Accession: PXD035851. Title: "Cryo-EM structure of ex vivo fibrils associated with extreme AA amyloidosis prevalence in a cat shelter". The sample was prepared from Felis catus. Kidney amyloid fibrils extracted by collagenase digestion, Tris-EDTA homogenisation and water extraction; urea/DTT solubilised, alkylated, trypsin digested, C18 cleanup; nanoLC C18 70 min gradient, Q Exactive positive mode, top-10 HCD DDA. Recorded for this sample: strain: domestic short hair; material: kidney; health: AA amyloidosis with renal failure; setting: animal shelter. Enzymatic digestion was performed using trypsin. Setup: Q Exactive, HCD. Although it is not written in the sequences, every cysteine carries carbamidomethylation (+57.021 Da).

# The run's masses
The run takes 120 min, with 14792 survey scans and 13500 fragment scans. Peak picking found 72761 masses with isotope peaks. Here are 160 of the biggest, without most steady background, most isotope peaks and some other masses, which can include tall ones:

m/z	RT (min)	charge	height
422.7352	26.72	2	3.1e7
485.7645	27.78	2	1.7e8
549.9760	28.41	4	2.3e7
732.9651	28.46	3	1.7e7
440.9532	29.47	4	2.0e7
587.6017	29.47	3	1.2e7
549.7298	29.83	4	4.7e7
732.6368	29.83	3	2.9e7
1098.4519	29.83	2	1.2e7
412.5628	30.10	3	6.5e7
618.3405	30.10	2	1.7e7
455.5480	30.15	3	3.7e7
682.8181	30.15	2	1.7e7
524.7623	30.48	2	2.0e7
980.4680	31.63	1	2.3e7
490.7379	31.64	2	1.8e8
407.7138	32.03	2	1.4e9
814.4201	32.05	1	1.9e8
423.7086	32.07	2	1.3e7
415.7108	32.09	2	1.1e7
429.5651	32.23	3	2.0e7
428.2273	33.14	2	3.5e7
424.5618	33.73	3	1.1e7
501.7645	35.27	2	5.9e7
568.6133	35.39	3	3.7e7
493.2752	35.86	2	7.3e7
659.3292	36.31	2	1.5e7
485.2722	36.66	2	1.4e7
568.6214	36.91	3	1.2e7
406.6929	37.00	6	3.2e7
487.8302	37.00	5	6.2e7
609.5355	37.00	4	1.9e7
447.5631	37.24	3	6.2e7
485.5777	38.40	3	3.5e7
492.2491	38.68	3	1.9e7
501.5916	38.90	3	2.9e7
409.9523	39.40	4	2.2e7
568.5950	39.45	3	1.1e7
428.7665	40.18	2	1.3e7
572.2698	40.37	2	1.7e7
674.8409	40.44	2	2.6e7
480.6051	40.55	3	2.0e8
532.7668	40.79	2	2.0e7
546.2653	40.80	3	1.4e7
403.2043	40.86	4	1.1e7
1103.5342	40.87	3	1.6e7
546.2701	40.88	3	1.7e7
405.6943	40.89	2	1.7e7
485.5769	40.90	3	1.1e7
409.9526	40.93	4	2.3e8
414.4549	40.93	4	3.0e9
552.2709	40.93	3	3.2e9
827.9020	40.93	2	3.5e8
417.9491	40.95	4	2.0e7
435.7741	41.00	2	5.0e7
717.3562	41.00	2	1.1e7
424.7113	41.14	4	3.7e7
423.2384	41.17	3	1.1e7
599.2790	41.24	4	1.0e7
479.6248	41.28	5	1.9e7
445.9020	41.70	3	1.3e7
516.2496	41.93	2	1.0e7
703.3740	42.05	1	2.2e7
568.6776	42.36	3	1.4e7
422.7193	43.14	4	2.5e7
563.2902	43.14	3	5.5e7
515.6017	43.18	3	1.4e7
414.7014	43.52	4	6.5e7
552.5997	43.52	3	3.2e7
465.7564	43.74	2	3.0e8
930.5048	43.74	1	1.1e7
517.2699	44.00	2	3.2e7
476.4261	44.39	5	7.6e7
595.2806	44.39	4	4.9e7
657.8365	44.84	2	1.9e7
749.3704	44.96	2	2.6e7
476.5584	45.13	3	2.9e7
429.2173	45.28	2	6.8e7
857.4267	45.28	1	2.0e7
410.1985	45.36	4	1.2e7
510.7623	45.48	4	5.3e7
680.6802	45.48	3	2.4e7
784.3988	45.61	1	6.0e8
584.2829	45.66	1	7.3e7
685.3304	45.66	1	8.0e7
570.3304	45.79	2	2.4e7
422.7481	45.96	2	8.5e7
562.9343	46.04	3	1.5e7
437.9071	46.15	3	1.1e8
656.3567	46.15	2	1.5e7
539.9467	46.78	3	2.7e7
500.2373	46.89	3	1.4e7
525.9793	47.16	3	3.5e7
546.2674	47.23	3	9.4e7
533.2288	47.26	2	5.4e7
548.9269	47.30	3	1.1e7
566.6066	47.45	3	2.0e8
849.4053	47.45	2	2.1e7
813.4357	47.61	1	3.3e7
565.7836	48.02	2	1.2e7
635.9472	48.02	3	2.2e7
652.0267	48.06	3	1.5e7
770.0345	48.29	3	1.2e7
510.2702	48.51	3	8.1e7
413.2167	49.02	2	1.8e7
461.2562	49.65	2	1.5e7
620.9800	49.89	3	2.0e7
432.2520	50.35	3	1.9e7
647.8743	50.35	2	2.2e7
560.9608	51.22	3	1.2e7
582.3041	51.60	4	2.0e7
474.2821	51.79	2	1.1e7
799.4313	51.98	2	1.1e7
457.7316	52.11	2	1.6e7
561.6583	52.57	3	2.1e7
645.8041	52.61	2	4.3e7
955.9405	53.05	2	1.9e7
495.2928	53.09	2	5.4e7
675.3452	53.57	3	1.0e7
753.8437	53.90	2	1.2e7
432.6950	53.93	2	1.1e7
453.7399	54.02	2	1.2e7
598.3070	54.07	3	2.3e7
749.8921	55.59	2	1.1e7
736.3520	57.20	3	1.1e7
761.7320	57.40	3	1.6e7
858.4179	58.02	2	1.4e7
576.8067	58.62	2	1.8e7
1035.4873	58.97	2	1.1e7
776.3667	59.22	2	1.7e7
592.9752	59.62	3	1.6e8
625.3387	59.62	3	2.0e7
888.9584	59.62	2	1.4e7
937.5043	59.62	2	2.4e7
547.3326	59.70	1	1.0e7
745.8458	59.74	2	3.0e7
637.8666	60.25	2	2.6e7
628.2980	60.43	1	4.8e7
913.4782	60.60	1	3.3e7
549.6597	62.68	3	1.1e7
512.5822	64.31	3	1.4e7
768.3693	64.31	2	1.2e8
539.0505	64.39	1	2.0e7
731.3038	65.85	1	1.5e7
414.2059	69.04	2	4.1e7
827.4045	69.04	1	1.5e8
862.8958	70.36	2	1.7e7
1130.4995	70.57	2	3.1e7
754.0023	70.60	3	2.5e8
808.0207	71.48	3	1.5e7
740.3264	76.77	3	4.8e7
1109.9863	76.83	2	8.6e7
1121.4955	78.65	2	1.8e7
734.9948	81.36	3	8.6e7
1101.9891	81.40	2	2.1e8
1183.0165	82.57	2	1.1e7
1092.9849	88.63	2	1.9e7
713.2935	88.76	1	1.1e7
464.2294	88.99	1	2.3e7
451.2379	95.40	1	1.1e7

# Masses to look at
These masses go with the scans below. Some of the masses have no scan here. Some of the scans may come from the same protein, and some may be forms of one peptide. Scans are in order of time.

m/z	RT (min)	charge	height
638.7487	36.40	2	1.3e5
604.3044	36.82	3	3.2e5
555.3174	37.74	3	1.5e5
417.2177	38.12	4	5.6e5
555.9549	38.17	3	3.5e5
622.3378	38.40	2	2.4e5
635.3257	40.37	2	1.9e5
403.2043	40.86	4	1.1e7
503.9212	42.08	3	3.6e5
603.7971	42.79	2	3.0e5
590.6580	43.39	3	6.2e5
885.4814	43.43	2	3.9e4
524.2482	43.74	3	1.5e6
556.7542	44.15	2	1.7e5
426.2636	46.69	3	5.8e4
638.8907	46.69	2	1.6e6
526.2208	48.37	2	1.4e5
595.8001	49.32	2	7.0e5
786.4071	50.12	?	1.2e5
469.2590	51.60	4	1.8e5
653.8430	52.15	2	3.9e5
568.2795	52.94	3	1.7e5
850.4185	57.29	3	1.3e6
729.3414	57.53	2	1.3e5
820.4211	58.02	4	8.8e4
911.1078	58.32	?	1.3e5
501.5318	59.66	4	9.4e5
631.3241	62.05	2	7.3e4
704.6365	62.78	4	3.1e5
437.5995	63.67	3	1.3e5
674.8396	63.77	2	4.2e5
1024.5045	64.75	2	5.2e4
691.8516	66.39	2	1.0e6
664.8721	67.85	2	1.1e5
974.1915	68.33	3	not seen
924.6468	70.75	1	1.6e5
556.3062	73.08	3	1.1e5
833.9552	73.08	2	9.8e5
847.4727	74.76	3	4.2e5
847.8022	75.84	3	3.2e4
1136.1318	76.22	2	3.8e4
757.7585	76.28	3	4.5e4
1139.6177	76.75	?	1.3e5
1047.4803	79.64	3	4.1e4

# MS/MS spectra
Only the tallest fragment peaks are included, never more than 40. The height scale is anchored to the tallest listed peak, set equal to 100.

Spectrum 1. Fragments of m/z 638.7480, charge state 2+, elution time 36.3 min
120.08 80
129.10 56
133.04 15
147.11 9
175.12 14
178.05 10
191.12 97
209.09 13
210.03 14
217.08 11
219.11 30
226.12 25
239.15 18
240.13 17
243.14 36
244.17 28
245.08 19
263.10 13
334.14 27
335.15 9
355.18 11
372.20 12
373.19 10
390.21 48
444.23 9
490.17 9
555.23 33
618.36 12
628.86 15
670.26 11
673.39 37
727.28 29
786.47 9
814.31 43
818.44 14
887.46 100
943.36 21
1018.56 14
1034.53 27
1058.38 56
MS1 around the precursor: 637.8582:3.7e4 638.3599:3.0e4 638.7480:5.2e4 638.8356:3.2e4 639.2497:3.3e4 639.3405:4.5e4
Assignment: AFDESGDGYCR, probability 0.99
From: Fatty acid synthase (FASN, A0ABI7YDG3)
Interpreted peaks: 175.12 y1, 335.15 y2, 555.23 y4, 670.26 y5, 727.28 y6, 814.31 y7, 943.36 y8, 1058.38 y9, 219.11 b2, 334.14 b3, 191.12 a2, 217.08 ES internal, 245.08 DE internal, 263.10 FD internal, 120.08 imm F, 133.04 imm C(cam)

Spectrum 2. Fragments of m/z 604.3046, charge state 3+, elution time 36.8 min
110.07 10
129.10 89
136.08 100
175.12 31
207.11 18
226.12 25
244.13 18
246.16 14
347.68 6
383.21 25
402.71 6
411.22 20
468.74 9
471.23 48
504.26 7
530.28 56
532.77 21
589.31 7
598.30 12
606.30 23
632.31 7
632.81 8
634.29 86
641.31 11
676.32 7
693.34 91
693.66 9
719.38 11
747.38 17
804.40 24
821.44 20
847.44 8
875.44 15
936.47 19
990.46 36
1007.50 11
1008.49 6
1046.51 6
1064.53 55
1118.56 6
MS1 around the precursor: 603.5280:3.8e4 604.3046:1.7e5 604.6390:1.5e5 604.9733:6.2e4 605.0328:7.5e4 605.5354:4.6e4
Assignment: QEYVGGLSTSEIPQFR, probability 0.40 or QKEVDFCMSLLRER, probability 0.25 or something unlisted, probability 0.35
The evidence is split between these peptides.
From: Dihydropyrimidine dehydrogenase [NADP(+)] (DPYD, A0ABI7YEE6), if the peptide is right
Interpreted peaks for the first candidate: 175.12 y1, 1064.53 y9, 532.77 y9++, 589.31 y10++, 634.29 b6, 747.38 b7, 1046.51 y9-H2O, 598.30 parent-H2O+++, 136.08 imm Y

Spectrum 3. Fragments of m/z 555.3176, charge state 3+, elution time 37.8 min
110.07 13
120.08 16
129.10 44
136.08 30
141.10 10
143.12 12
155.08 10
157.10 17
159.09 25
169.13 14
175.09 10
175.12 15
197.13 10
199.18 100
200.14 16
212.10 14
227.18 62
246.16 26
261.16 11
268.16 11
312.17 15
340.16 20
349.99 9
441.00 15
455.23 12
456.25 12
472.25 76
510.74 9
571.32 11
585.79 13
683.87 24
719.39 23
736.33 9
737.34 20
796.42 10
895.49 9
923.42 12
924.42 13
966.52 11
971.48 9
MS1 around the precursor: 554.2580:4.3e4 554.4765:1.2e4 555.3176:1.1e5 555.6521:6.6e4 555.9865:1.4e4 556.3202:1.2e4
Assignment: LIAPVAKEEAAVPNNK, probability 0.90
From: L-lactate dehydrogenase (LDHB, A0ABI7YQD8)
Interpreted peaks: 261.16 y2, 472.25 y4, 571.32 y5, 971.48 y9, 683.87 y13++, 456.25 y13+++, 719.39 y14++, 227.18 b2, 129.10 y1-H2O, 455.23 y4-NH3, 199.18 a2, 169.13 PV-CO internal, 197.13 PV internal, 200.14 AK internal, 212.10 PN internal, 268.16 APV internal

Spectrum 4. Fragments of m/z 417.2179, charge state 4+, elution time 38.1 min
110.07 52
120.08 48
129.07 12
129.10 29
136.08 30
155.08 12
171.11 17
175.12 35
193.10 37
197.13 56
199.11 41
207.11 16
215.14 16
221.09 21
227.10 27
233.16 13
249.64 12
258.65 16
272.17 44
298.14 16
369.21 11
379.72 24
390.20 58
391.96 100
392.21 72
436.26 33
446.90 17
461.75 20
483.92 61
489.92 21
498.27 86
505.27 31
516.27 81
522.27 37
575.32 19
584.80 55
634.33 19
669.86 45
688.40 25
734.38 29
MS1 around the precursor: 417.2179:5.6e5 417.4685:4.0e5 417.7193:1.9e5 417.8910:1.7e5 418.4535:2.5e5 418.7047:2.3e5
Assignment: TPEAVHCLLEQGRR, probability 0.99
From: Fatty acid synthase (FASN, A0ABI7YDG3)
Interpreted peaks: 175.12 y1, 258.65 y4++, 379.72 y6++, 436.26 y7++, 516.27 y8++, 584.80 y9++, 390.20 y9+++, 634.33 y10++, 669.86 y11++, 446.90 y11+++, 734.38 y12++, 489.92 y12+++, 522.27 y13+++, 391.96 y13++++, 199.11 b2, 171.11 a2, 227.10 PE internal, 298.14 PEA internal, 110.07 imm H, 392.21 y13++++ iso1

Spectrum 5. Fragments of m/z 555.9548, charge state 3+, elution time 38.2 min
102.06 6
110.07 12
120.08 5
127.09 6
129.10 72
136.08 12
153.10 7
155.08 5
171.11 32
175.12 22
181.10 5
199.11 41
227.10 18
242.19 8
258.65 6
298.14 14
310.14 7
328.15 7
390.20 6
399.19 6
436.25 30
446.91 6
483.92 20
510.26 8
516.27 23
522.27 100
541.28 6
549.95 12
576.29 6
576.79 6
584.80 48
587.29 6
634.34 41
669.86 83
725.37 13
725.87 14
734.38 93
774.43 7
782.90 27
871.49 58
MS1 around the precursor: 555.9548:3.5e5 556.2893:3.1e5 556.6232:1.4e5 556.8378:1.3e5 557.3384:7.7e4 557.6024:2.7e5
The same neutral mass as scan 4, at another charge and at about the same time. The peaks in common include scan 4's y4++, y8++, y9++, y10++, y11++, y11+++, y12++ and y13+++.
Assignment: TPEAVHCLLEQGRR, probability 0.99
From: Fatty acid synthase (FASN, A0ABI7YDG3)
Interpreted peaks: 175.12 y1, 258.65 y4++, 516.27 y8++, 584.80 y9++, 634.34 y10++, 669.86 y11++, 446.91 y11+++, 734.38 y12++, 782.90 y13++, 522.27 y13+++, 199.11 b2, 328.15 b3, 399.19 b4, 576.29 y9-NH3++, 725.37 y12-H2O++, 725.87 y12-NH3++, 181.10 b2-H2O, 310.14 b3-H2O, 171.11 a2, 549.95 parent-H2O+++, 227.10 PE internal, 298.14 PEA internal, 102.06 imm E, 110.07 imm H, 576.79 y9-NH3++ iso1

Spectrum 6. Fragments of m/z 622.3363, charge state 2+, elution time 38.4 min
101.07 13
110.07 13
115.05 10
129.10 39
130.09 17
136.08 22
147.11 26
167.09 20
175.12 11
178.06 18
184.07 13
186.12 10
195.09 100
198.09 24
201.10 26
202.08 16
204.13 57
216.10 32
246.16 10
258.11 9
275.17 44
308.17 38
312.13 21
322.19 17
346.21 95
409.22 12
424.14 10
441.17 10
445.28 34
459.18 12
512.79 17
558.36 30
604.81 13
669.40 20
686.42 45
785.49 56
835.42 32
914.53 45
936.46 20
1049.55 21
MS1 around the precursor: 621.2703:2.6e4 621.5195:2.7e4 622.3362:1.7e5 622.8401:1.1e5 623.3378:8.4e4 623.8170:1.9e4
Assignment: GGSQEVQLVAAGK, probability 0.99
From: Fatty acid synthase (FASN, A0ABI7YDG3)
Interpreted peaks: 147.11 y1, 204.13 y2, 275.17 y3, 346.21 y4, 445.28 y5, 558.36 y6, 686.42 y7, 785.49 y8, 914.53 y9, 115.05 b2, 202.08 b3, 459.18 b5, 129.10 y1-H2O, 130.09 y1-NH3, 186.12 y2-H2O, 669.40 y7-NH3, 512.79 y10-H2O++, 184.07 b3-H2O, 312.13 b4-H2O, 441.17 b5-H2O, 198.09 SQ-H2O internal, 216.10 SQ internal, 258.11 QE internal, 101.07 imm Q
Another precursor seems to contribute: GHLTPYADELK/2 at m/z 622.32, with 195.09 b2, 308.17 b3, 409.22 b4, 835.42 y7, 936.46 y8, 1049.55 y9

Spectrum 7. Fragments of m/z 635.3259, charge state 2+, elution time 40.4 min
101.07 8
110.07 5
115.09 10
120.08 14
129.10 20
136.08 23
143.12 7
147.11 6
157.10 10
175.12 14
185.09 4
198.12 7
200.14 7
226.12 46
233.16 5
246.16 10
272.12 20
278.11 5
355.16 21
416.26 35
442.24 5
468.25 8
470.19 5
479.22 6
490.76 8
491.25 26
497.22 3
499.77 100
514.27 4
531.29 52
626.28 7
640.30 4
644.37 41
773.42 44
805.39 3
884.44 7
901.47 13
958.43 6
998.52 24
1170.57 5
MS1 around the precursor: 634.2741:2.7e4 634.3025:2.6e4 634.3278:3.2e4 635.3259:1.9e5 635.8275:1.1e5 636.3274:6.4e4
Assignment: VGDPQELN[Deamidated]GIAR, probability 0.99
From: Fatty acid synthase (FASN, A0ABI7YDG3)
Interpreted peaks: 175.12 y1, 246.16 y2, 416.26 y4, 531.29 y5, 644.37 y6, 773.42 y7, 901.47 y8, 998.52 y9, 499.77 y9++, 1170.57 y11, 157.10 b2, 272.12 b3, 626.28 b6, 884.44 y8-NH3, 442.24 y8-H2O++, 490.76 y9-H2O++, 491.25 y9-NH3++, 479.22 b5-H2O, 129.10 a2, 198.12 PQ-CO internal, 226.12 PQ internal, 355.16 PQE internal, 468.25 PQEL internal, 470.19 DPQE internal, 640.30 PQELN[Deamidated]G internal, 101.07 imm Q

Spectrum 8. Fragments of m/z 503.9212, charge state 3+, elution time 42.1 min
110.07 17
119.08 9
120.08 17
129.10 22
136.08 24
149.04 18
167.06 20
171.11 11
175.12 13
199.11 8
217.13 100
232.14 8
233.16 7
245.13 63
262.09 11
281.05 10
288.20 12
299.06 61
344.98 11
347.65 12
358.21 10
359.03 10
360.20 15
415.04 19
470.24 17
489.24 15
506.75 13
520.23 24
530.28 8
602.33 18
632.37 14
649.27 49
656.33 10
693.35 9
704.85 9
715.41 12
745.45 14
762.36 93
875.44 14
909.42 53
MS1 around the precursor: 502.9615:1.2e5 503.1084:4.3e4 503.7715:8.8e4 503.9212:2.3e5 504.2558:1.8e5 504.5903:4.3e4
Relative to scan 4, the neutral mass is about 156.10 Da lighter. Shared peaks include that scan's b2 and y1. Shifted by that mass, divided by the ion's charge: that scan's y7++ to 358.21 (y6++ here), y9++ to 506.75 (y8++ here), y12++ to 656.33 (y11++ here), y13+++ to 470.24 (y12+++ here).
Assignment: TPEAVHCLLEQGR, probability 0.99
From: Fatty acid synthase (FASN, A0ABI7YDG3)
Interpreted peaks: 175.12 y1, 232.14 y2, 360.20 y3, 489.24 y4, 602.33 y5, 715.41 y6, 358.21 y6++, 875.44 y7, 506.75 y8++, 656.33 y11++, 704.85 y12++, 470.24 y12+++, 199.11 b2, 171.11 a2, 110.07 imm H

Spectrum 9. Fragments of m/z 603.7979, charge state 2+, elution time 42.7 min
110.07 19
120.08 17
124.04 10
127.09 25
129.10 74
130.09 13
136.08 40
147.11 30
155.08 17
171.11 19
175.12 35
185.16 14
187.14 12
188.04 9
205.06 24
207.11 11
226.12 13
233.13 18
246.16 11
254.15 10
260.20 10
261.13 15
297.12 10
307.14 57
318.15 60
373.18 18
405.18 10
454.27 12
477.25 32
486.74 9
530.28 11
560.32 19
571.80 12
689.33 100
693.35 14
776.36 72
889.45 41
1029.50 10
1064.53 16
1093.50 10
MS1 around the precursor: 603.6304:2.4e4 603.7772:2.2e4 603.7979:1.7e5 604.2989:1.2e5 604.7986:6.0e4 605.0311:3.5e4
Assignment: LGM[Oxidation]LSPDGICK, probability 0.99
From: Fatty acid synthase (FASN, A0ABI7YDG3)
Interpreted peaks: 147.11 y1, 307.14 y2, 477.25 y4, 689.33 y6, 776.36 y7, 889.45 y8, 1093.50 y10, 171.11 b2, 318.15 b3, 129.10 y1-H2O, 130.09 y1-NH3, 1029.50 y10-CH4SO, 254.15 b3-CH4SO, 454.27 b5-CH4SO, 571.80 parent-CH4SO++, 205.06 GM[Oxidation] internal, 233.13 M[Oxidation]L-CO internal, 261.13 M[Oxidation]L internal, 405.18 GM[Oxidation]LS internal

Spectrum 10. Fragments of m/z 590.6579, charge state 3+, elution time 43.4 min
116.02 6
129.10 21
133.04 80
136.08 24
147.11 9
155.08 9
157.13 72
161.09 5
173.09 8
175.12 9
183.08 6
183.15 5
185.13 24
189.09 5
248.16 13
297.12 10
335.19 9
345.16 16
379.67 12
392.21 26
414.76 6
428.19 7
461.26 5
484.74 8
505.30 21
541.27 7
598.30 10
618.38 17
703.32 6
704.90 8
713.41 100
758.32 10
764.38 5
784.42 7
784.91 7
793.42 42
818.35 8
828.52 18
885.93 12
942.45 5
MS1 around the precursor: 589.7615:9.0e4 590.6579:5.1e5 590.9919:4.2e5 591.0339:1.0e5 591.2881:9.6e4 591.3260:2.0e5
Assignment: ALCPSRQEPLLIGSTK, probability 0.99
From: Fatty acid synthase (FASN, A0ABI7YDG3)
Interpreted peaks: 147.11 y1, 248.16 y2, 335.19 y3, 392.21 y4, 505.30 y5, 618.38 y6, 828.52 y8, 414.76 y8++, 713.41 y13++, 793.42 y14++, 185.13 b2, 345.16 b3, 942.45 b8, 129.10 y1-H2O, 704.90 y13-NH3++, 784.42 y14-H2O++, 784.91 y14-NH3++, 157.13 a2, 161.09 ST-CO internal, 189.09 ST internal, 598.30 PSRQE internal, 133.04 imm C(cam)

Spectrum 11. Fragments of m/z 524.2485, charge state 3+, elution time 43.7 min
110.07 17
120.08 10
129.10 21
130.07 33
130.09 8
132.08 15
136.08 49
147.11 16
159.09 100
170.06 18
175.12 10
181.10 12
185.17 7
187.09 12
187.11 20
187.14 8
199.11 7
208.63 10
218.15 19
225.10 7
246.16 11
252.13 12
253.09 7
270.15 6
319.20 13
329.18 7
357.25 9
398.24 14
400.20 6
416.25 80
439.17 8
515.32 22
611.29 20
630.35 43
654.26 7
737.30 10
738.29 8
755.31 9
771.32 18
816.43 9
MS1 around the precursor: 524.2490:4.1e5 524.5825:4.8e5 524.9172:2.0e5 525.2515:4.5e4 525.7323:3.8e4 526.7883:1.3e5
Assignment: WDHSQTWDVPTAK, probability 0.99
From: Fatty acid synthase (FASN, A0ABI7YDG3)
Interpreted peaks: 147.11 y1, 218.15 y2, 319.20 y3, 416.25 y4, 208.63 y4++, 515.32 y5, 630.35 y6, 816.43 y7, 439.17 b3, 654.26 b5, 755.31 b6, 129.10 y1-H2O, 130.09 y1-NH3, 398.24 y4-H2O, 400.20 y7-NH3++, 737.30 b6-H2O, 738.29 b6-NH3, 181.10 PT-H2O internal, 199.11 PT internal, 225.10 HS internal, 252.13 PTA-H2O internal, 253.09 DH internal, 270.15 PTA internal, 110.07 imm H, 159.09 imm W

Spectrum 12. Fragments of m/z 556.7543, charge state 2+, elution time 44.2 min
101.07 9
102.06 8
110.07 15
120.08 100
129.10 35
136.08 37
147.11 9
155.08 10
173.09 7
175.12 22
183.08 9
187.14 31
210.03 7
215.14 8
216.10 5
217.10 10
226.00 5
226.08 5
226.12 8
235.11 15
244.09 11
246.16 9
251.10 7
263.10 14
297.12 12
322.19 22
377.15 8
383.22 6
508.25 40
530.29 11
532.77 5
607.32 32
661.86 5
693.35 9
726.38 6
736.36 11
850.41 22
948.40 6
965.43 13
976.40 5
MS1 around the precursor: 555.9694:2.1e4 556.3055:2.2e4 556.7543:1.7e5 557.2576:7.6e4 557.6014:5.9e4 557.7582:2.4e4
Assignment: FDNEVGEFR, probability 0.99
From: Ig-like domain-containing protein (HLA-DRB1, A0ABI7Z8C4)
Interpreted peaks: 175.12 y1, 322.19 y2, 508.25 y4, 607.32 y5, 736.36 y6, 850.41 y7, 965.43 y8, 263.10 b2, 377.15 b3, 948.40 y8-NH3, 235.11 a2, 216.10 NE-CO internal, 226.08 NE-H2O internal, 244.09 NE internal, 102.06 imm E, 120.08 imm F

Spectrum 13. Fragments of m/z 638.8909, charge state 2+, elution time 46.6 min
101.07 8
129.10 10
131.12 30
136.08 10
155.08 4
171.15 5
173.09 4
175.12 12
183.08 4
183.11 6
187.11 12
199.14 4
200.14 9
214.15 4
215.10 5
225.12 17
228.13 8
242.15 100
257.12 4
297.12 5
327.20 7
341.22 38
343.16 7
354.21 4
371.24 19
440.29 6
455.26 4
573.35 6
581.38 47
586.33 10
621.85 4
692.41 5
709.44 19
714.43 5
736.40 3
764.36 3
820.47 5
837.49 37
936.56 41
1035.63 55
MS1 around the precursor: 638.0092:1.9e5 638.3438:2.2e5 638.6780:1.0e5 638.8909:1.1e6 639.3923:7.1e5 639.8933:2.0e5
Assignment: LQVVQQPLPVR, probability 0.99
From: Fatty acid synthase (FASN, A0ABI7YDG3)
Interpreted peaks: 175.12 y1, 371.24 y3, 581.38 y5, 709.44 y6, 837.49 y7, 936.56 y8, 1035.63 y9, 242.15 b2, 341.22 b3, 440.29 b4, 354.21 y3-NH3, 692.41 y6-NH3, 820.47 y7-NH3, 225.12 b2-NH3, 214.15 a2, 171.15 VV-CO internal, 199.14 VV internal, 200.14 QV-CO internal, 228.13 QV internal, 257.12 QQ internal, 327.20 QVV internal, 455.26 QVVQ internal, 101.07 imm Q

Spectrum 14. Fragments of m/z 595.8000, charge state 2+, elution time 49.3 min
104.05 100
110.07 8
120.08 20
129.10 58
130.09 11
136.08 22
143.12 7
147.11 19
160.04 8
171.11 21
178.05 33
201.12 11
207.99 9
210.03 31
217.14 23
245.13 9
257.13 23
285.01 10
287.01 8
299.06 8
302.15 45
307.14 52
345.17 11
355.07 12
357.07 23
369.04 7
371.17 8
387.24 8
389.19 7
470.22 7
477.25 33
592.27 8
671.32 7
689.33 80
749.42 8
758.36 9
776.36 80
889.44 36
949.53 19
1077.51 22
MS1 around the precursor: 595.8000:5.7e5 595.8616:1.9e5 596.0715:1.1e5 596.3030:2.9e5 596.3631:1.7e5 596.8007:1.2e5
Against scan 9, the neutral mass is about 16.00 Da lighter. The peaks in common include scan 9's b2, y1, y2, y4, y6, y7 and y8. Moved by the same mass: scan 9's b3 to 302.15, y10 to 1077.51.
Assignment: LGMLSPDGICK, probability 0.99
From: Fatty acid synthase (FASN, A0ABI7YDG3)
Interpreted peaks: 147.11 y1, 307.14 y2, 477.25 y4, 592.27 y5, 689.33 y6, 345.17 y6++, 776.36 y7, 889.44 y8, 1077.51 y10, 171.11 b2, 302.15 b3, 129.10 y1-H2O, 130.09 y1-NH3, 671.32 y6-H2O, 143.12 a2, 201.12 LS internal, 217.14 ML-CO internal, 245.13 ML internal, 389.19 GMLS internal, 104.05 imm M

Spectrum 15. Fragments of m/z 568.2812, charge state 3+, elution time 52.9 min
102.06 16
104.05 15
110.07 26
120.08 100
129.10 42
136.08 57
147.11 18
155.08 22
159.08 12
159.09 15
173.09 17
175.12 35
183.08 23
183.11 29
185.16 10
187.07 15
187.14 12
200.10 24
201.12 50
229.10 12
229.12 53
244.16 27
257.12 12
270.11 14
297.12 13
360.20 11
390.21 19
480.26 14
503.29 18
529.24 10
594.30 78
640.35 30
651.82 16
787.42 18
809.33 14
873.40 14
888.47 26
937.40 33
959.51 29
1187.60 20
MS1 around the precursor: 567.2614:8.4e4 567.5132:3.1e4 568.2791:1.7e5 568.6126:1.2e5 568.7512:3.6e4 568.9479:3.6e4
Assignment: LDATDPMATFHLSQR, probability 0.99
From: Fatty acid synthase (FASN, A0ABI7YDG3)
Interpreted peaks: 175.12 y1, 390.21 y3, 503.29 y4, 640.35 y5, 787.42 y6, 888.47 y7, 959.51 y8, 480.26 y8++, 1187.60 y10, 594.30 y10++, 651.82 y11++, 229.12 b2, 201.12 a2, 155.08 AT-H2O internal, 159.08 DA-CO internal, 173.09 AT internal, 187.07 DA internal, 229.10 PM internal, 104.05 imm M, 110.07 imm H, 120.08 imm F

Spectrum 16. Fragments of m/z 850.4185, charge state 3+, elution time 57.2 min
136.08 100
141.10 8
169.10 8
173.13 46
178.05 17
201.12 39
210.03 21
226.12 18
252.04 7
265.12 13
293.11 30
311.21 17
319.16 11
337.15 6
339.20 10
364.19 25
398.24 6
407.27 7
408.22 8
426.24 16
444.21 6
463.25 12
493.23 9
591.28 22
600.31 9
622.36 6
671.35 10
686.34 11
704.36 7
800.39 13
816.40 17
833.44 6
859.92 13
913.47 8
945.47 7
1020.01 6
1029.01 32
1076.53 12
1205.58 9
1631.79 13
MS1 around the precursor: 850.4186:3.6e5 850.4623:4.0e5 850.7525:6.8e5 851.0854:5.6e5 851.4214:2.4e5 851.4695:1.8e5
Assignment: SLYEPAGLSPESLEYIEAHGTGTK, probability 0.99
From: Fatty acid synthase (FASN, A0ABI7YDG3)
Interpreted peaks: 463.25 y5, 600.31 y6, 671.35 y7, 800.39 y8, 913.47 y9, 1076.53 y10, 1205.58 y11, 1631.79 y15, 816.40 y15++, 859.92 y16++, 1029.01 y20++, 201.12 b2, 364.19 b3, 493.23 b4, 1020.01 y20-H2O++, 173.13 a2, 141.10 PA-CO internal, 169.10 PA internal, 226.12 PAG internal, 265.12 YE-CO internal, 293.11 YE internal, 339.20 PAGL internal, 136.08 imm Y

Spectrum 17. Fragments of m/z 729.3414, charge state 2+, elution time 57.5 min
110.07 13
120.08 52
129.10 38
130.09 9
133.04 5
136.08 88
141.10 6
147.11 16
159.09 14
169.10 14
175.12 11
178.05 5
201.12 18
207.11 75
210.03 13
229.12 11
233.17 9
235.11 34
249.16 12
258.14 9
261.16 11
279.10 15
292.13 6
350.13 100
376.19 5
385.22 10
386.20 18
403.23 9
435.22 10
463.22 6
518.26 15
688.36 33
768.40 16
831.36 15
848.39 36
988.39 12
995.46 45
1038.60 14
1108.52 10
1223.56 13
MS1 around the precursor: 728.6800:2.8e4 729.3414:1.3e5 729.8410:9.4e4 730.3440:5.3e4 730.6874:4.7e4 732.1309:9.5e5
Assignment: AYDLFCGLDQQK, probability 0.99
From: Sodium/glucose cotransporter 1 (ATP7B, A0ABI7XSU8)
Interpreted peaks: 147.11 y1, 403.23 y3, 518.26 y4, 688.36 y6, 848.39 y7, 995.46 y8, 1223.56 y10, 235.11 b2, 350.13 b3, 463.22 b4, 129.10 y1-H2O, 130.09 y1-NH3, 258.14 y2-NH3, 385.22 y3-H2O, 386.20 y3-NH3, 831.36 y7-NH3, 207.11 a2, 435.22 a4, 201.12 DL-CO internal, 229.12 DL internal, 233.17 LF-CO internal, 261.16 LF internal, 279.10 YD internal, 376.19 DLF internal, 120.08 imm F, 133.04 imm C(cam), 136.08 imm Y

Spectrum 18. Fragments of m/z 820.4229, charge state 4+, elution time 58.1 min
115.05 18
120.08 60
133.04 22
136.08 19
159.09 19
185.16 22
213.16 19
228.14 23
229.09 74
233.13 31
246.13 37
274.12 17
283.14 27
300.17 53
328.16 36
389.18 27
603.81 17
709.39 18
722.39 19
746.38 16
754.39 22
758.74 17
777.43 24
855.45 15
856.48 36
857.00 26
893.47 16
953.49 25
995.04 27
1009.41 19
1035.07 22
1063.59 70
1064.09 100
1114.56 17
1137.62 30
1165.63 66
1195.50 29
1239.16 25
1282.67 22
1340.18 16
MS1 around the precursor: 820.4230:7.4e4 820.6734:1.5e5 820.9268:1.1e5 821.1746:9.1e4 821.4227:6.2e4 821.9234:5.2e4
Assignment: GGNVCINSFGFGGSNVHVILRPNMRPPLAPT, probability 0.90
From: Fatty acid synthase (FASN, A0ABI7YDG3)
Interpreted peaks: 856.48 y15++, 1035.07 y19++, 1063.59 y20++, 709.39 y20+++, 1165.63 y22++, 777.43 y22+++, 1239.16 y23++, 1282.67 y24++, 855.45 y24+++, 893.47 y25+++, 115.05 b2, 229.09 b3, 328.16 b4, 300.17 a4, 185.16 VI-CO internal, 213.16 VI internal, 228.14 IN internal, 246.13 CI-CO internal, 274.12 CI internal, 120.08 imm F, 133.04 imm C(cam), 1064.09 y20++ iso1

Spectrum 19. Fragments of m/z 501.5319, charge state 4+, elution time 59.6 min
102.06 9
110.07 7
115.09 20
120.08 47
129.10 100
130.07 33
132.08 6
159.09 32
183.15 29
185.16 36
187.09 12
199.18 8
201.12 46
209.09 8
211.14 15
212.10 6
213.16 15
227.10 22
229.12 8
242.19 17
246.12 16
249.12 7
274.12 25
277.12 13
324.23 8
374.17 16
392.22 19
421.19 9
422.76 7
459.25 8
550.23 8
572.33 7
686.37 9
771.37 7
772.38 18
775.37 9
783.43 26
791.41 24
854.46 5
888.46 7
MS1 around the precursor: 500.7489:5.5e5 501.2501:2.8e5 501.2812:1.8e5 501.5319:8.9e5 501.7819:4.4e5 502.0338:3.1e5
Assignment: VLLSLEHGLWAPNLHFR at M+1, probability 0.90
From: Fatty acid synthase (FASN, A0ABI7YDG3)
Interpreted peaks: 459.25 y3, 572.33 y4, 686.37 y5, 783.43 y6, 392.22 y6++, 854.46 y7, 213.16 b2, 185.16 a2, 102.06 imm E, 110.07 imm H, 120.08 imm F, 159.09 imm W

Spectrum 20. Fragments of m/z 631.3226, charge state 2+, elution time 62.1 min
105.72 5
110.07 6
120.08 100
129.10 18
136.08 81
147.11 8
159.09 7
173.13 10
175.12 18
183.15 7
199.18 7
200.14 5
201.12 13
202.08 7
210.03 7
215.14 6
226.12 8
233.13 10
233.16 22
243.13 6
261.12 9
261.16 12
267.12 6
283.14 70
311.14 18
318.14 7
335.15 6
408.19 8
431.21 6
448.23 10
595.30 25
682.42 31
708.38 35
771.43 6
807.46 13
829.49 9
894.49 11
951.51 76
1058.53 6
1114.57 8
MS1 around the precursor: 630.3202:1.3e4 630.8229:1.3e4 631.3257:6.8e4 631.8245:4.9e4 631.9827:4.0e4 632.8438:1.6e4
Assignment: FYGSVLFLCR, probability 0.99
From: Fatty acid synthase (FASN, A0ABI7YDG3)
Interpreted peaks: 175.12 y1, 335.15 y2, 448.23 y3, 595.30 y4, 708.38 y5, 894.49 y7, 951.51 y8, 1114.57 y9, 311.14 b2, 431.21 y3-NH3, 283.14 a2, 233.16 LF-CO internal, 261.16 LF internal, 120.08 imm F, 136.08 imm Y

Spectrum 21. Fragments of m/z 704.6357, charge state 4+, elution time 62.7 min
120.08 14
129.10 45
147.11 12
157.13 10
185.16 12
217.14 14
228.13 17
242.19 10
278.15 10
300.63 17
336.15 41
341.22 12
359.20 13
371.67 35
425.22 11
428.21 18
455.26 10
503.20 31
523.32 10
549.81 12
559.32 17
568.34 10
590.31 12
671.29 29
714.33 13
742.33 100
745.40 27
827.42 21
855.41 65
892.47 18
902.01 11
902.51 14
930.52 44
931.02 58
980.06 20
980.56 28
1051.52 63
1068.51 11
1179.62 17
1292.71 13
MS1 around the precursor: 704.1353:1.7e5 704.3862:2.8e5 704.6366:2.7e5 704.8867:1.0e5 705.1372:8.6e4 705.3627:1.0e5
Assignment: RGECPAAIVGGLNLLLKPNTSVQFMK at M+2, probability 0.99
From: Fatty acid synthase (FASN, A0ABI7YDG3)
Interpreted peaks: 147.11 y1, 278.15 y2, 425.22 y3, 1051.52 y9, 1179.62 y10, 590.31 y10++, 1292.71 y11, 902.01 y16++, 980.06 y18++, 503.20 b4, 300.63 b5++, 671.29 b6, 336.15 b6++, 742.33 b7, 371.67 b7++, 855.41 b8, 428.21 b8++, 930.52 b18++, 129.10 y1-H2O, 714.33 a7, 827.42 a8, 228.13 LN internal, 242.19 LK internal, 341.22 LNL internal, 120.08 imm F, 902.51 y16++ iso1, 931.02 b18++ iso1, 980.56 y18++ iso1

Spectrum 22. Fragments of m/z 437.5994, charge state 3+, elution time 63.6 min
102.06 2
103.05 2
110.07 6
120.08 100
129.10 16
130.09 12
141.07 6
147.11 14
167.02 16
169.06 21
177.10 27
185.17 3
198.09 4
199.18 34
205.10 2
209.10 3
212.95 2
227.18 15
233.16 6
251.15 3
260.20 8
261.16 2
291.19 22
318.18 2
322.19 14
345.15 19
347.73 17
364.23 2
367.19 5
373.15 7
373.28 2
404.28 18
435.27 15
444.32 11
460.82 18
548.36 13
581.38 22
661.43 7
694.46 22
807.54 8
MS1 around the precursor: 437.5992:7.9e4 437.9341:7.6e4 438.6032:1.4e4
Assignment: EGGFLLLHALLK, probability 0.99
From: Fatty acid synthase (FASN, A0ABI7YDG3)
Interpreted peaks: 147.11 y1, 260.20 y2, 373.28 y3, 444.32 y4, 581.38 y5, 291.19 y5++, 694.46 y6, 347.73 y6++, 807.54 y7, 404.28 y7++, 460.82 y8++, 129.10 y1-H2O, 130.09 y1-NH3, 169.06 b2-H2O, 373.15 b4-H2O, 102.06 a1, 177.10 GF-CO internal, 199.18 LL-CO internal, 205.10 GF internal, 209.10 HA internal, 227.18 LL internal, 233.16 FL-CO internal, 251.15 LH internal, 261.16 FL internal, 318.18 GFL internal, 322.19 LHA internal, 364.23 LLH internal, 435.27 LLHA internal, 110.07 imm H, 120.08 imm F

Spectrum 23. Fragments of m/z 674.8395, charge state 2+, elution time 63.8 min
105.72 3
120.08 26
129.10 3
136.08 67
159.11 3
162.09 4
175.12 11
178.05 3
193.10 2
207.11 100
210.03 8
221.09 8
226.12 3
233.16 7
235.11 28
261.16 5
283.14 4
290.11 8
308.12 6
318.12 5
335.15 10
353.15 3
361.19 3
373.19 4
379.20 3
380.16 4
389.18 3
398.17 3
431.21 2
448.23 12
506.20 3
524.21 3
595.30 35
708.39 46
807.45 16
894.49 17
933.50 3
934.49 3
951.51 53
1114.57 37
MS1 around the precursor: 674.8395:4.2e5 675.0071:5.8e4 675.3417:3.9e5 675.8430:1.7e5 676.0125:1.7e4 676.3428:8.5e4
Against scan 20, the neutral mass is about 87.03 Da heavier. Shared peaks include that scan's y1, y2, y3, y4, y5, y7, y8 and y9. Moved by the same mass: that scan's b2 to 398.17 (b3 here).
Assignment: SFYGSVLFLCR, probability 0.99
From: Fatty acid synthase (FASN, A0ABI7YDG3)
Interpreted peaks: 175.12 y1, 335.15 y2, 448.23 y3, 595.30 y4, 708.39 y5, 807.45 y6, 894.49 y7, 951.51 y8, 1114.57 y9, 235.11 b2, 398.17 b3, 318.12 y2-NH3, 431.21 y3-NH3, 933.50 y8-H2O, 380.16 b3-H2O, 524.21 b5-H2O, 207.11 a2, 193.10 YG-CO internal, 221.09 YG internal, 233.16 LF-CO internal, 261.16 LF internal, 290.11 YGS-H2O internal, 308.12 YGS internal, 120.08 imm F, 136.08 imm Y

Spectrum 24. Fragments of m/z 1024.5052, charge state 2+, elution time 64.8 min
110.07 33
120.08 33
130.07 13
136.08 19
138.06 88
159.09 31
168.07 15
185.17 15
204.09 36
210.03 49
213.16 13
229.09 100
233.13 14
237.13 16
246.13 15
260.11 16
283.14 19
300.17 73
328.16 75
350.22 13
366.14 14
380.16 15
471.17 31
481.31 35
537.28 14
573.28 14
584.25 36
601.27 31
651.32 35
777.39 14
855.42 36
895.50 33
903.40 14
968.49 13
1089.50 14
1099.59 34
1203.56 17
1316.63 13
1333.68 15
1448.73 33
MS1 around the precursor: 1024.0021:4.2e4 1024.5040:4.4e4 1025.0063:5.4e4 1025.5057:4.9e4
Assignment: GGNVCINSFGFGGSNVHVIL, probability 0.90
From: Fatty acid synthase (FASN, A0ABI7YDG3)
Interpreted peaks: 481.31 y4, 895.50 y9, 1099.59 y11, 1333.68 y13, 229.09 b3, 328.16 b4, 601.27 b6, 471.17 b5-NH3, 584.25 b6-NH3, 300.17 a4, 573.28 a6, 350.22 HVI internal, 110.07 imm H, 120.08 imm F

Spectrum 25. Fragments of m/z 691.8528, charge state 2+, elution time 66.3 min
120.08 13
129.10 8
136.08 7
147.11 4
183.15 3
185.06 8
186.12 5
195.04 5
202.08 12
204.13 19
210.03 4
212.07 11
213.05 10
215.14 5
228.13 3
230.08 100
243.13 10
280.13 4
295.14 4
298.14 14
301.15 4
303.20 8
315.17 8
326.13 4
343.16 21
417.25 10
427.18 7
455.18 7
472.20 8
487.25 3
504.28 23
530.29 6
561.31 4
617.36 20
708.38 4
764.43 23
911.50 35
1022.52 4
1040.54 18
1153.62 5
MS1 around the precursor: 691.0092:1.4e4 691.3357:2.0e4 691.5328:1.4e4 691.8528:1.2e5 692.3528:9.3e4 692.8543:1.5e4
Assignment: DNLEFFLSNVGK, probability 0.99
From: Fatty acid synthase (FASN, A0ABI7YDG3)
Interpreted peaks: 147.11 y1, 204.13 y2, 303.20 y3, 417.25 y4, 504.28 y5, 617.36 y6, 764.43 y7, 911.50 y8, 1040.54 y9, 1153.62 y10, 230.08 b2, 343.16 b3, 472.20 b4, 129.10 y1-H2O, 186.12 y2-H2O, 487.25 y5-NH3, 212.07 b2-H2O, 213.05 b2-NH3, 326.13 b3-NH3, 455.18 b4-NH3, 202.08 a2, 315.17 a3, 215.14 LE-CO internal, 228.13 NL internal, 243.13 LE internal, 295.14 FF internal, 301.15 SNV internal, 120.08 imm F

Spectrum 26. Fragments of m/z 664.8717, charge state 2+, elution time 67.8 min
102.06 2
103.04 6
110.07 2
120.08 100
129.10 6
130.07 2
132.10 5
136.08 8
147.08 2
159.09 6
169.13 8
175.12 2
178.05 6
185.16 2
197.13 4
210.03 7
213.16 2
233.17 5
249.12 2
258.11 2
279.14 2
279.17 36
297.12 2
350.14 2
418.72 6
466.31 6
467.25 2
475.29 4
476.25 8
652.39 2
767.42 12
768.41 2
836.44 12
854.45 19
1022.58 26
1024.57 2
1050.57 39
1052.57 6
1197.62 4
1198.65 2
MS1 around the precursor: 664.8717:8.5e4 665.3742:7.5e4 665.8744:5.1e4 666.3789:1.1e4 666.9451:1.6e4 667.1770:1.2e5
Assignment: RPVLWDSPVFL, probability 0.99
From: Fatty acid synthase (FASN, A0ABI7YDG3)
Interpreted peaks: 132.10 y1, 279.17 y2, 475.29 y4, 466.31 b4, 652.39 b5, 767.42 b6, 854.45 b7, 476.25 b8++, 1050.57 b9, 1197.62 b10, 836.44 b7-H2O, 418.72 b7-H2O++, 467.25 b8-H2O++, 1022.58 a9, 169.13 PV-CO internal, 185.16 VL-CO internal, 197.13 PV internal, 213.16 VL internal, 120.08 imm F, 159.09 imm W

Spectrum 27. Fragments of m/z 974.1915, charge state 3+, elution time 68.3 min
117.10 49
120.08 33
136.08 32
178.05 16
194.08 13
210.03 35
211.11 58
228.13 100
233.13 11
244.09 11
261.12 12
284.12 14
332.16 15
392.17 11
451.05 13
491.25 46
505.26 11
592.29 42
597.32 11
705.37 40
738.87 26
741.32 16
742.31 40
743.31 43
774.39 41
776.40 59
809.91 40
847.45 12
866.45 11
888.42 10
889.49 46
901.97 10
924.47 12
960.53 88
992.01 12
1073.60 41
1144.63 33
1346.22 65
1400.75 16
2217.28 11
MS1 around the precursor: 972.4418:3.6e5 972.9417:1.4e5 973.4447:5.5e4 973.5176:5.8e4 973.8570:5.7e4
Assignment: VQPGETVLIHSGSGGVGQAAIAIALSLGCR at M+2, probability 0.90
From: Fatty acid synthase (FASN, A0ABI7YDG3)
Interpreted peaks: 392.17 y3, 505.26 y4, 592.29 y5, 705.37 y6, 776.40 y7, 889.49 y8, 960.53 y9, 1073.60 y10, 1144.63 y11, 1400.75 y14, 1346.22 y28++, 228.13 b2, 211.11 b2-NH3, 284.12 PGE internal, 597.32 PGETVL internal

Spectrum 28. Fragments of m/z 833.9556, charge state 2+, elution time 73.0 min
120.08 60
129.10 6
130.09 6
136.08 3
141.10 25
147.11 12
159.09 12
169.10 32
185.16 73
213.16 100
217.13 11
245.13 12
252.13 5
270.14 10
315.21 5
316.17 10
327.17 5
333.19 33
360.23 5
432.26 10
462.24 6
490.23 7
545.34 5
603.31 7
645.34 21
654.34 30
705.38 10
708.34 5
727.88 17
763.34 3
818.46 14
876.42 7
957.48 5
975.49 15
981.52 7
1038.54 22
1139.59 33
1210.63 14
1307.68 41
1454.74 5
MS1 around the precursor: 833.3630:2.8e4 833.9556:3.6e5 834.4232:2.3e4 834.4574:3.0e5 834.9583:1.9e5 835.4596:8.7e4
Assignment: VLFPATGYLCLVWK, probability 0.99
From: Fatty acid synthase (FASN, A0ABI7YDG3)
Interpreted peaks: 147.11 y1, 333.19 y2, 432.26 y3, 545.34 y4, 705.38 y5, 818.46 y6, 981.52 y7, 1038.54 y8, 1139.59 y9, 1210.63 y10, 1307.68 y11, 654.34 y11++, 1454.74 y12, 727.88 y12++, 213.16 b2, 360.23 b3, 129.10 y1-H2O, 130.09 y1-NH3, 316.17 y2-NH3, 645.34 y11-H2O++, 185.16 a2, 141.10 PA-CO internal, 169.10 PA internal, 217.13 FP-CO internal, 245.13 FP internal, 252.13 PAT-H2O internal, 270.14 PAT internal, 327.17 PATG internal, 490.23 PATGY internal, 603.31 PATGYL internal, 120.08 imm F, 136.08 imm Y, 159.09 imm W

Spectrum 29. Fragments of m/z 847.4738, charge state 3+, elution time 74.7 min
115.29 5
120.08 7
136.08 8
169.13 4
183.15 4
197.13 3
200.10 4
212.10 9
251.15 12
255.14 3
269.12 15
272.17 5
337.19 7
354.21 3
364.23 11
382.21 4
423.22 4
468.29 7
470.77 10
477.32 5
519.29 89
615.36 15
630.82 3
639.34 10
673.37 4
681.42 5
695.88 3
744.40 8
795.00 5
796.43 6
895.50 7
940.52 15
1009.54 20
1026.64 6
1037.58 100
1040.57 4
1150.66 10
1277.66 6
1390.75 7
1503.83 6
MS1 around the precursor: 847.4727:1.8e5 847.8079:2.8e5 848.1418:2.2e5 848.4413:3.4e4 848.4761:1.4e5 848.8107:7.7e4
Assignment: LHLLGFDVNPNGLLPPVEFPVPR, probability 0.99
From: Fatty acid synthase (FASN, A0ABI7YDG3)
Interpreted peaks: 272.17 y2, 468.29 y4, 615.36 y5, 744.40 y6, 940.52 y8, 470.77 y8++, 1037.58 y9, 519.29 y9++, 1150.66 y10, 251.15 b2, 364.23 b3, 477.32 b4, 796.43 b7, 895.50 b8, 1009.54 b9, 1277.66 b12, 639.34 b12++, 1390.75 b13, 695.88 b13++, 1503.83 b14, 255.14 y2-NH3, 354.21 y3-NH3, 630.82 b12-NH3++, 169.13 PV-CO internal, 197.13 PV internal, 212.10 NP internal, 269.12 PNG internal, 382.21 PNGL internal, 423.22 PPVE internal, 120.08 imm F

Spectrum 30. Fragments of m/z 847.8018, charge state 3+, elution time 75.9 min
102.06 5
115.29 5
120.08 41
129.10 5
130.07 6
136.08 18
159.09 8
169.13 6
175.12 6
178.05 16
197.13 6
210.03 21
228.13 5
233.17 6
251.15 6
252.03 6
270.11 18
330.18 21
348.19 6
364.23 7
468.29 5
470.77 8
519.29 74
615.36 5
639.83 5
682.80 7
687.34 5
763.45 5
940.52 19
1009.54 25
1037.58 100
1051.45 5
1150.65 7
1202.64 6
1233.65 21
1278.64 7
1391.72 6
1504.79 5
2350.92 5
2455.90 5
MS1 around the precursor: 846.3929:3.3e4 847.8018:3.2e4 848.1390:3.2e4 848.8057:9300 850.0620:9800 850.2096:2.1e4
Relative to scan 29, the neutral mass is about 0.98 Da heavier. Shared peaks include that scan's b9, y4, y5, y8, y8++, y9, y9++ and y10. Moved by the same mass, divided by the ion's charge: that scan's b12 to 1278.64, b12++ to 639.83, b13 to 1391.72, b14 to 1504.79.
Assignment: LHLLGFDVNPN[Deamidated]GLLPPVEFPVPR, probability 0.85 or something unlisted, probability 0.15
From: Fatty acid synthase (FASN, A0ABI7YDG3)
Interpreted peaks: 175.12 y1, 468.29 y4, 615.36 y5, 940.52 y8, 470.77 y8++, 1037.58 y9, 519.29 y9++, 1150.65 y10, 251.15 b2, 364.23 b3, 1009.54 b9, 1278.64 b12, 639.83 b12++, 1391.72 b13, 1504.79 b14, 169.13 PV-CO internal, 197.13 PV internal, 270.11 PN[Deamidated]G internal, 102.06 imm E, 120.08 imm F

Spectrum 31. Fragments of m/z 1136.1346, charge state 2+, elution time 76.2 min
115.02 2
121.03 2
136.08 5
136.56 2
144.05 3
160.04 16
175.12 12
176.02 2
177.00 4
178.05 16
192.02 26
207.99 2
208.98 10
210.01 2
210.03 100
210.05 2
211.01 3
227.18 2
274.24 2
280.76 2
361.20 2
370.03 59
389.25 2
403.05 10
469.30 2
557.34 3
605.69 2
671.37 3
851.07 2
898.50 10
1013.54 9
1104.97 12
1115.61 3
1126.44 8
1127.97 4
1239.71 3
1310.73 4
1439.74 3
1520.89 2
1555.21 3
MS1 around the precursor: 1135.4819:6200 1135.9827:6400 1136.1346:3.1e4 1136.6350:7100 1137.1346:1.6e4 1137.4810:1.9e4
Assignment: LLLEVTYEAILDGGINPATLR, probability 0.99
From: Fatty acid synthase (FASN, A0ABI7YDG3)
Interpreted peaks: 175.12 y1, 389.25 y3, 557.34 y5, 671.37 y6, 898.50 y9, 1013.54 y10, 1239.71 y12, 1310.73 y13, 227.18 b2, 469.30 b4, 136.08 imm Y

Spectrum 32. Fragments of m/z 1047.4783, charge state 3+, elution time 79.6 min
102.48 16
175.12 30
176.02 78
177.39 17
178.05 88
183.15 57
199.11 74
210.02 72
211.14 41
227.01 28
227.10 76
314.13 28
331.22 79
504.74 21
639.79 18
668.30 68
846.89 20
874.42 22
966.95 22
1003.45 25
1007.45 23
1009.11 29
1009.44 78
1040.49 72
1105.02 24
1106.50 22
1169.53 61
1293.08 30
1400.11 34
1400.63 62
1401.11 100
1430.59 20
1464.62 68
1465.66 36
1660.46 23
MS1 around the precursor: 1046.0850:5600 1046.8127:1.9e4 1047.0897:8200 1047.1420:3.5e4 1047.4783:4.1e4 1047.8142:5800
Assignment: LPESENMEEFWANLIGGVDMVTDDDRR at M+2, probability 0.90
From: Fatty acid synthase (FASN, A0ABI7YDG3)
Interpreted peaks: 175.12 y1, 331.22 y2, 1007.45 y8, 639.79 y11++, 668.30 y12++, 966.95 y17++, 1040.49 y18++, 1105.02 y19++, 1169.53 y20++, 1400.11 y24++, 1464.62 y25++, 1009.11 y26+++, 211.14 b2, 183.15 a2, 314.13 PES internal, 1009.44 y26+++ iso1

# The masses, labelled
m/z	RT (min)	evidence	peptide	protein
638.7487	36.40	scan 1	AFDESGDGYCR	FASN
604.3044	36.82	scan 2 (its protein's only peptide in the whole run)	QEYVGGLSTSEIPQFR (only a guess)	DPYD, if the peptide is right (rests on one peptide)
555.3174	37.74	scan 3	LIAPVAKEEAAVPNNK	LDHB
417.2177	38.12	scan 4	TPEAVHCLLEQGRR	FASN
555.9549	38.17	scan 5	TPEAVHCLLEQGRR	FASN
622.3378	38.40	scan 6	GGSQEVQLVAAGK	FASN
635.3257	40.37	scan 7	VGDPQELN[Deamidated]GIAR	FASN
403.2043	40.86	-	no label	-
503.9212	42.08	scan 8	TPEAVHCLLEQGR	FASN
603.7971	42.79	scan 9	LGM[Oxidation]LSPDGICK	FASN
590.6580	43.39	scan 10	ALCPSRQEPLLIGSTK	FASN
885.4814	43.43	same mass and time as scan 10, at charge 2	ALCPSRQEPLLIGSTK	FASN
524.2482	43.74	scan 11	WDHSQTWDVPTAK	FASN
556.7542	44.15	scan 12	FDNEVGEFR	HLA-DRB1
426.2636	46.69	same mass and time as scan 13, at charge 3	LQVVQQPLPVR	FASN
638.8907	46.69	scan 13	LQVVQQPLPVR	FASN
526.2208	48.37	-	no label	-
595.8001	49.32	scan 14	LGMLSPDGICK	FASN
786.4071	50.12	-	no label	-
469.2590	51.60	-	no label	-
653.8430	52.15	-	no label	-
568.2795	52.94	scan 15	LDATDPMATFHLSQR	FASN
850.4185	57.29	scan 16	SLYEPAGLSPESLEYIEAHGTGTK	FASN
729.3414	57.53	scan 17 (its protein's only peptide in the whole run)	AYDLFCGLDQQK	ATP7B (rests on one peptide)
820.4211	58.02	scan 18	GGNVCINSFGFGGSNVHVILRPNMRPPLAPT	FASN
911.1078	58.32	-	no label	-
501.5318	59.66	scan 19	VLLSLEHGLWAPNLHFR at M+1	FASN
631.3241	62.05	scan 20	FYGSVLFLCR	FASN
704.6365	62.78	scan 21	RGECPAAIVGGLNLLLKPNTSVQFMK at M+2	FASN
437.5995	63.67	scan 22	EGGFLLLHALLK	FASN
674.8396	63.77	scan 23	SFYGSVLFLCR	FASN
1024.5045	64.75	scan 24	GGNVCINSFGFGGSNVHVIL	FASN
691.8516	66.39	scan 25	DNLEFFLSNVGK	FASN
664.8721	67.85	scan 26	RPVLWDSPVFL	FASN
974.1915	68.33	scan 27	VQPGETVLIHSGSGGVGQAAIAIALSLGCR at M+2	FASN
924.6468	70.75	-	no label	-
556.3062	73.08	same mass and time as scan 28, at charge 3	VLFPATGYLCLVWK	FASN
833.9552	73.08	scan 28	VLFPATGYLCLVWK	FASN
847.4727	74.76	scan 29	LHLLGFDVNPNGLLPPVEFPVPR	FASN
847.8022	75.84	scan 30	LHLLGFDVNPN[Deamidated]GLLPPVEFPVPR	FASN
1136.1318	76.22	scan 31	LLLEVTYEAILDGGINPATLR	FASN
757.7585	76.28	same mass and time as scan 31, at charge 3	LLLEVTYEAILDGGINPATLR	FASN
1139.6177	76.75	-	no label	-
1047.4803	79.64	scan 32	LPESENMEEFWANLIGGVDMVTDDDRR at M+2	FASN

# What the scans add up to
- Scans 1, 4, 5, 6, 7, 8, 9, 10, 11, 13, 14, 15, 16, 18, 19, 20, 21, 22, 23, 24, 25, 26, 27, 28, 29, 30, 31 and 32: 25 peptides of Fatty acid synthase (FASN, A0ABI7YDG3). These scans cover residues 166-192, 234-254, 330-377, 428-479, 497-513, 527-568, 583-596, 630-642, 944-978, 989-1001, 1038-1051, 1129-1143, 1493-1504, 1550-1571 and 1820-1849 of its 2668 residues.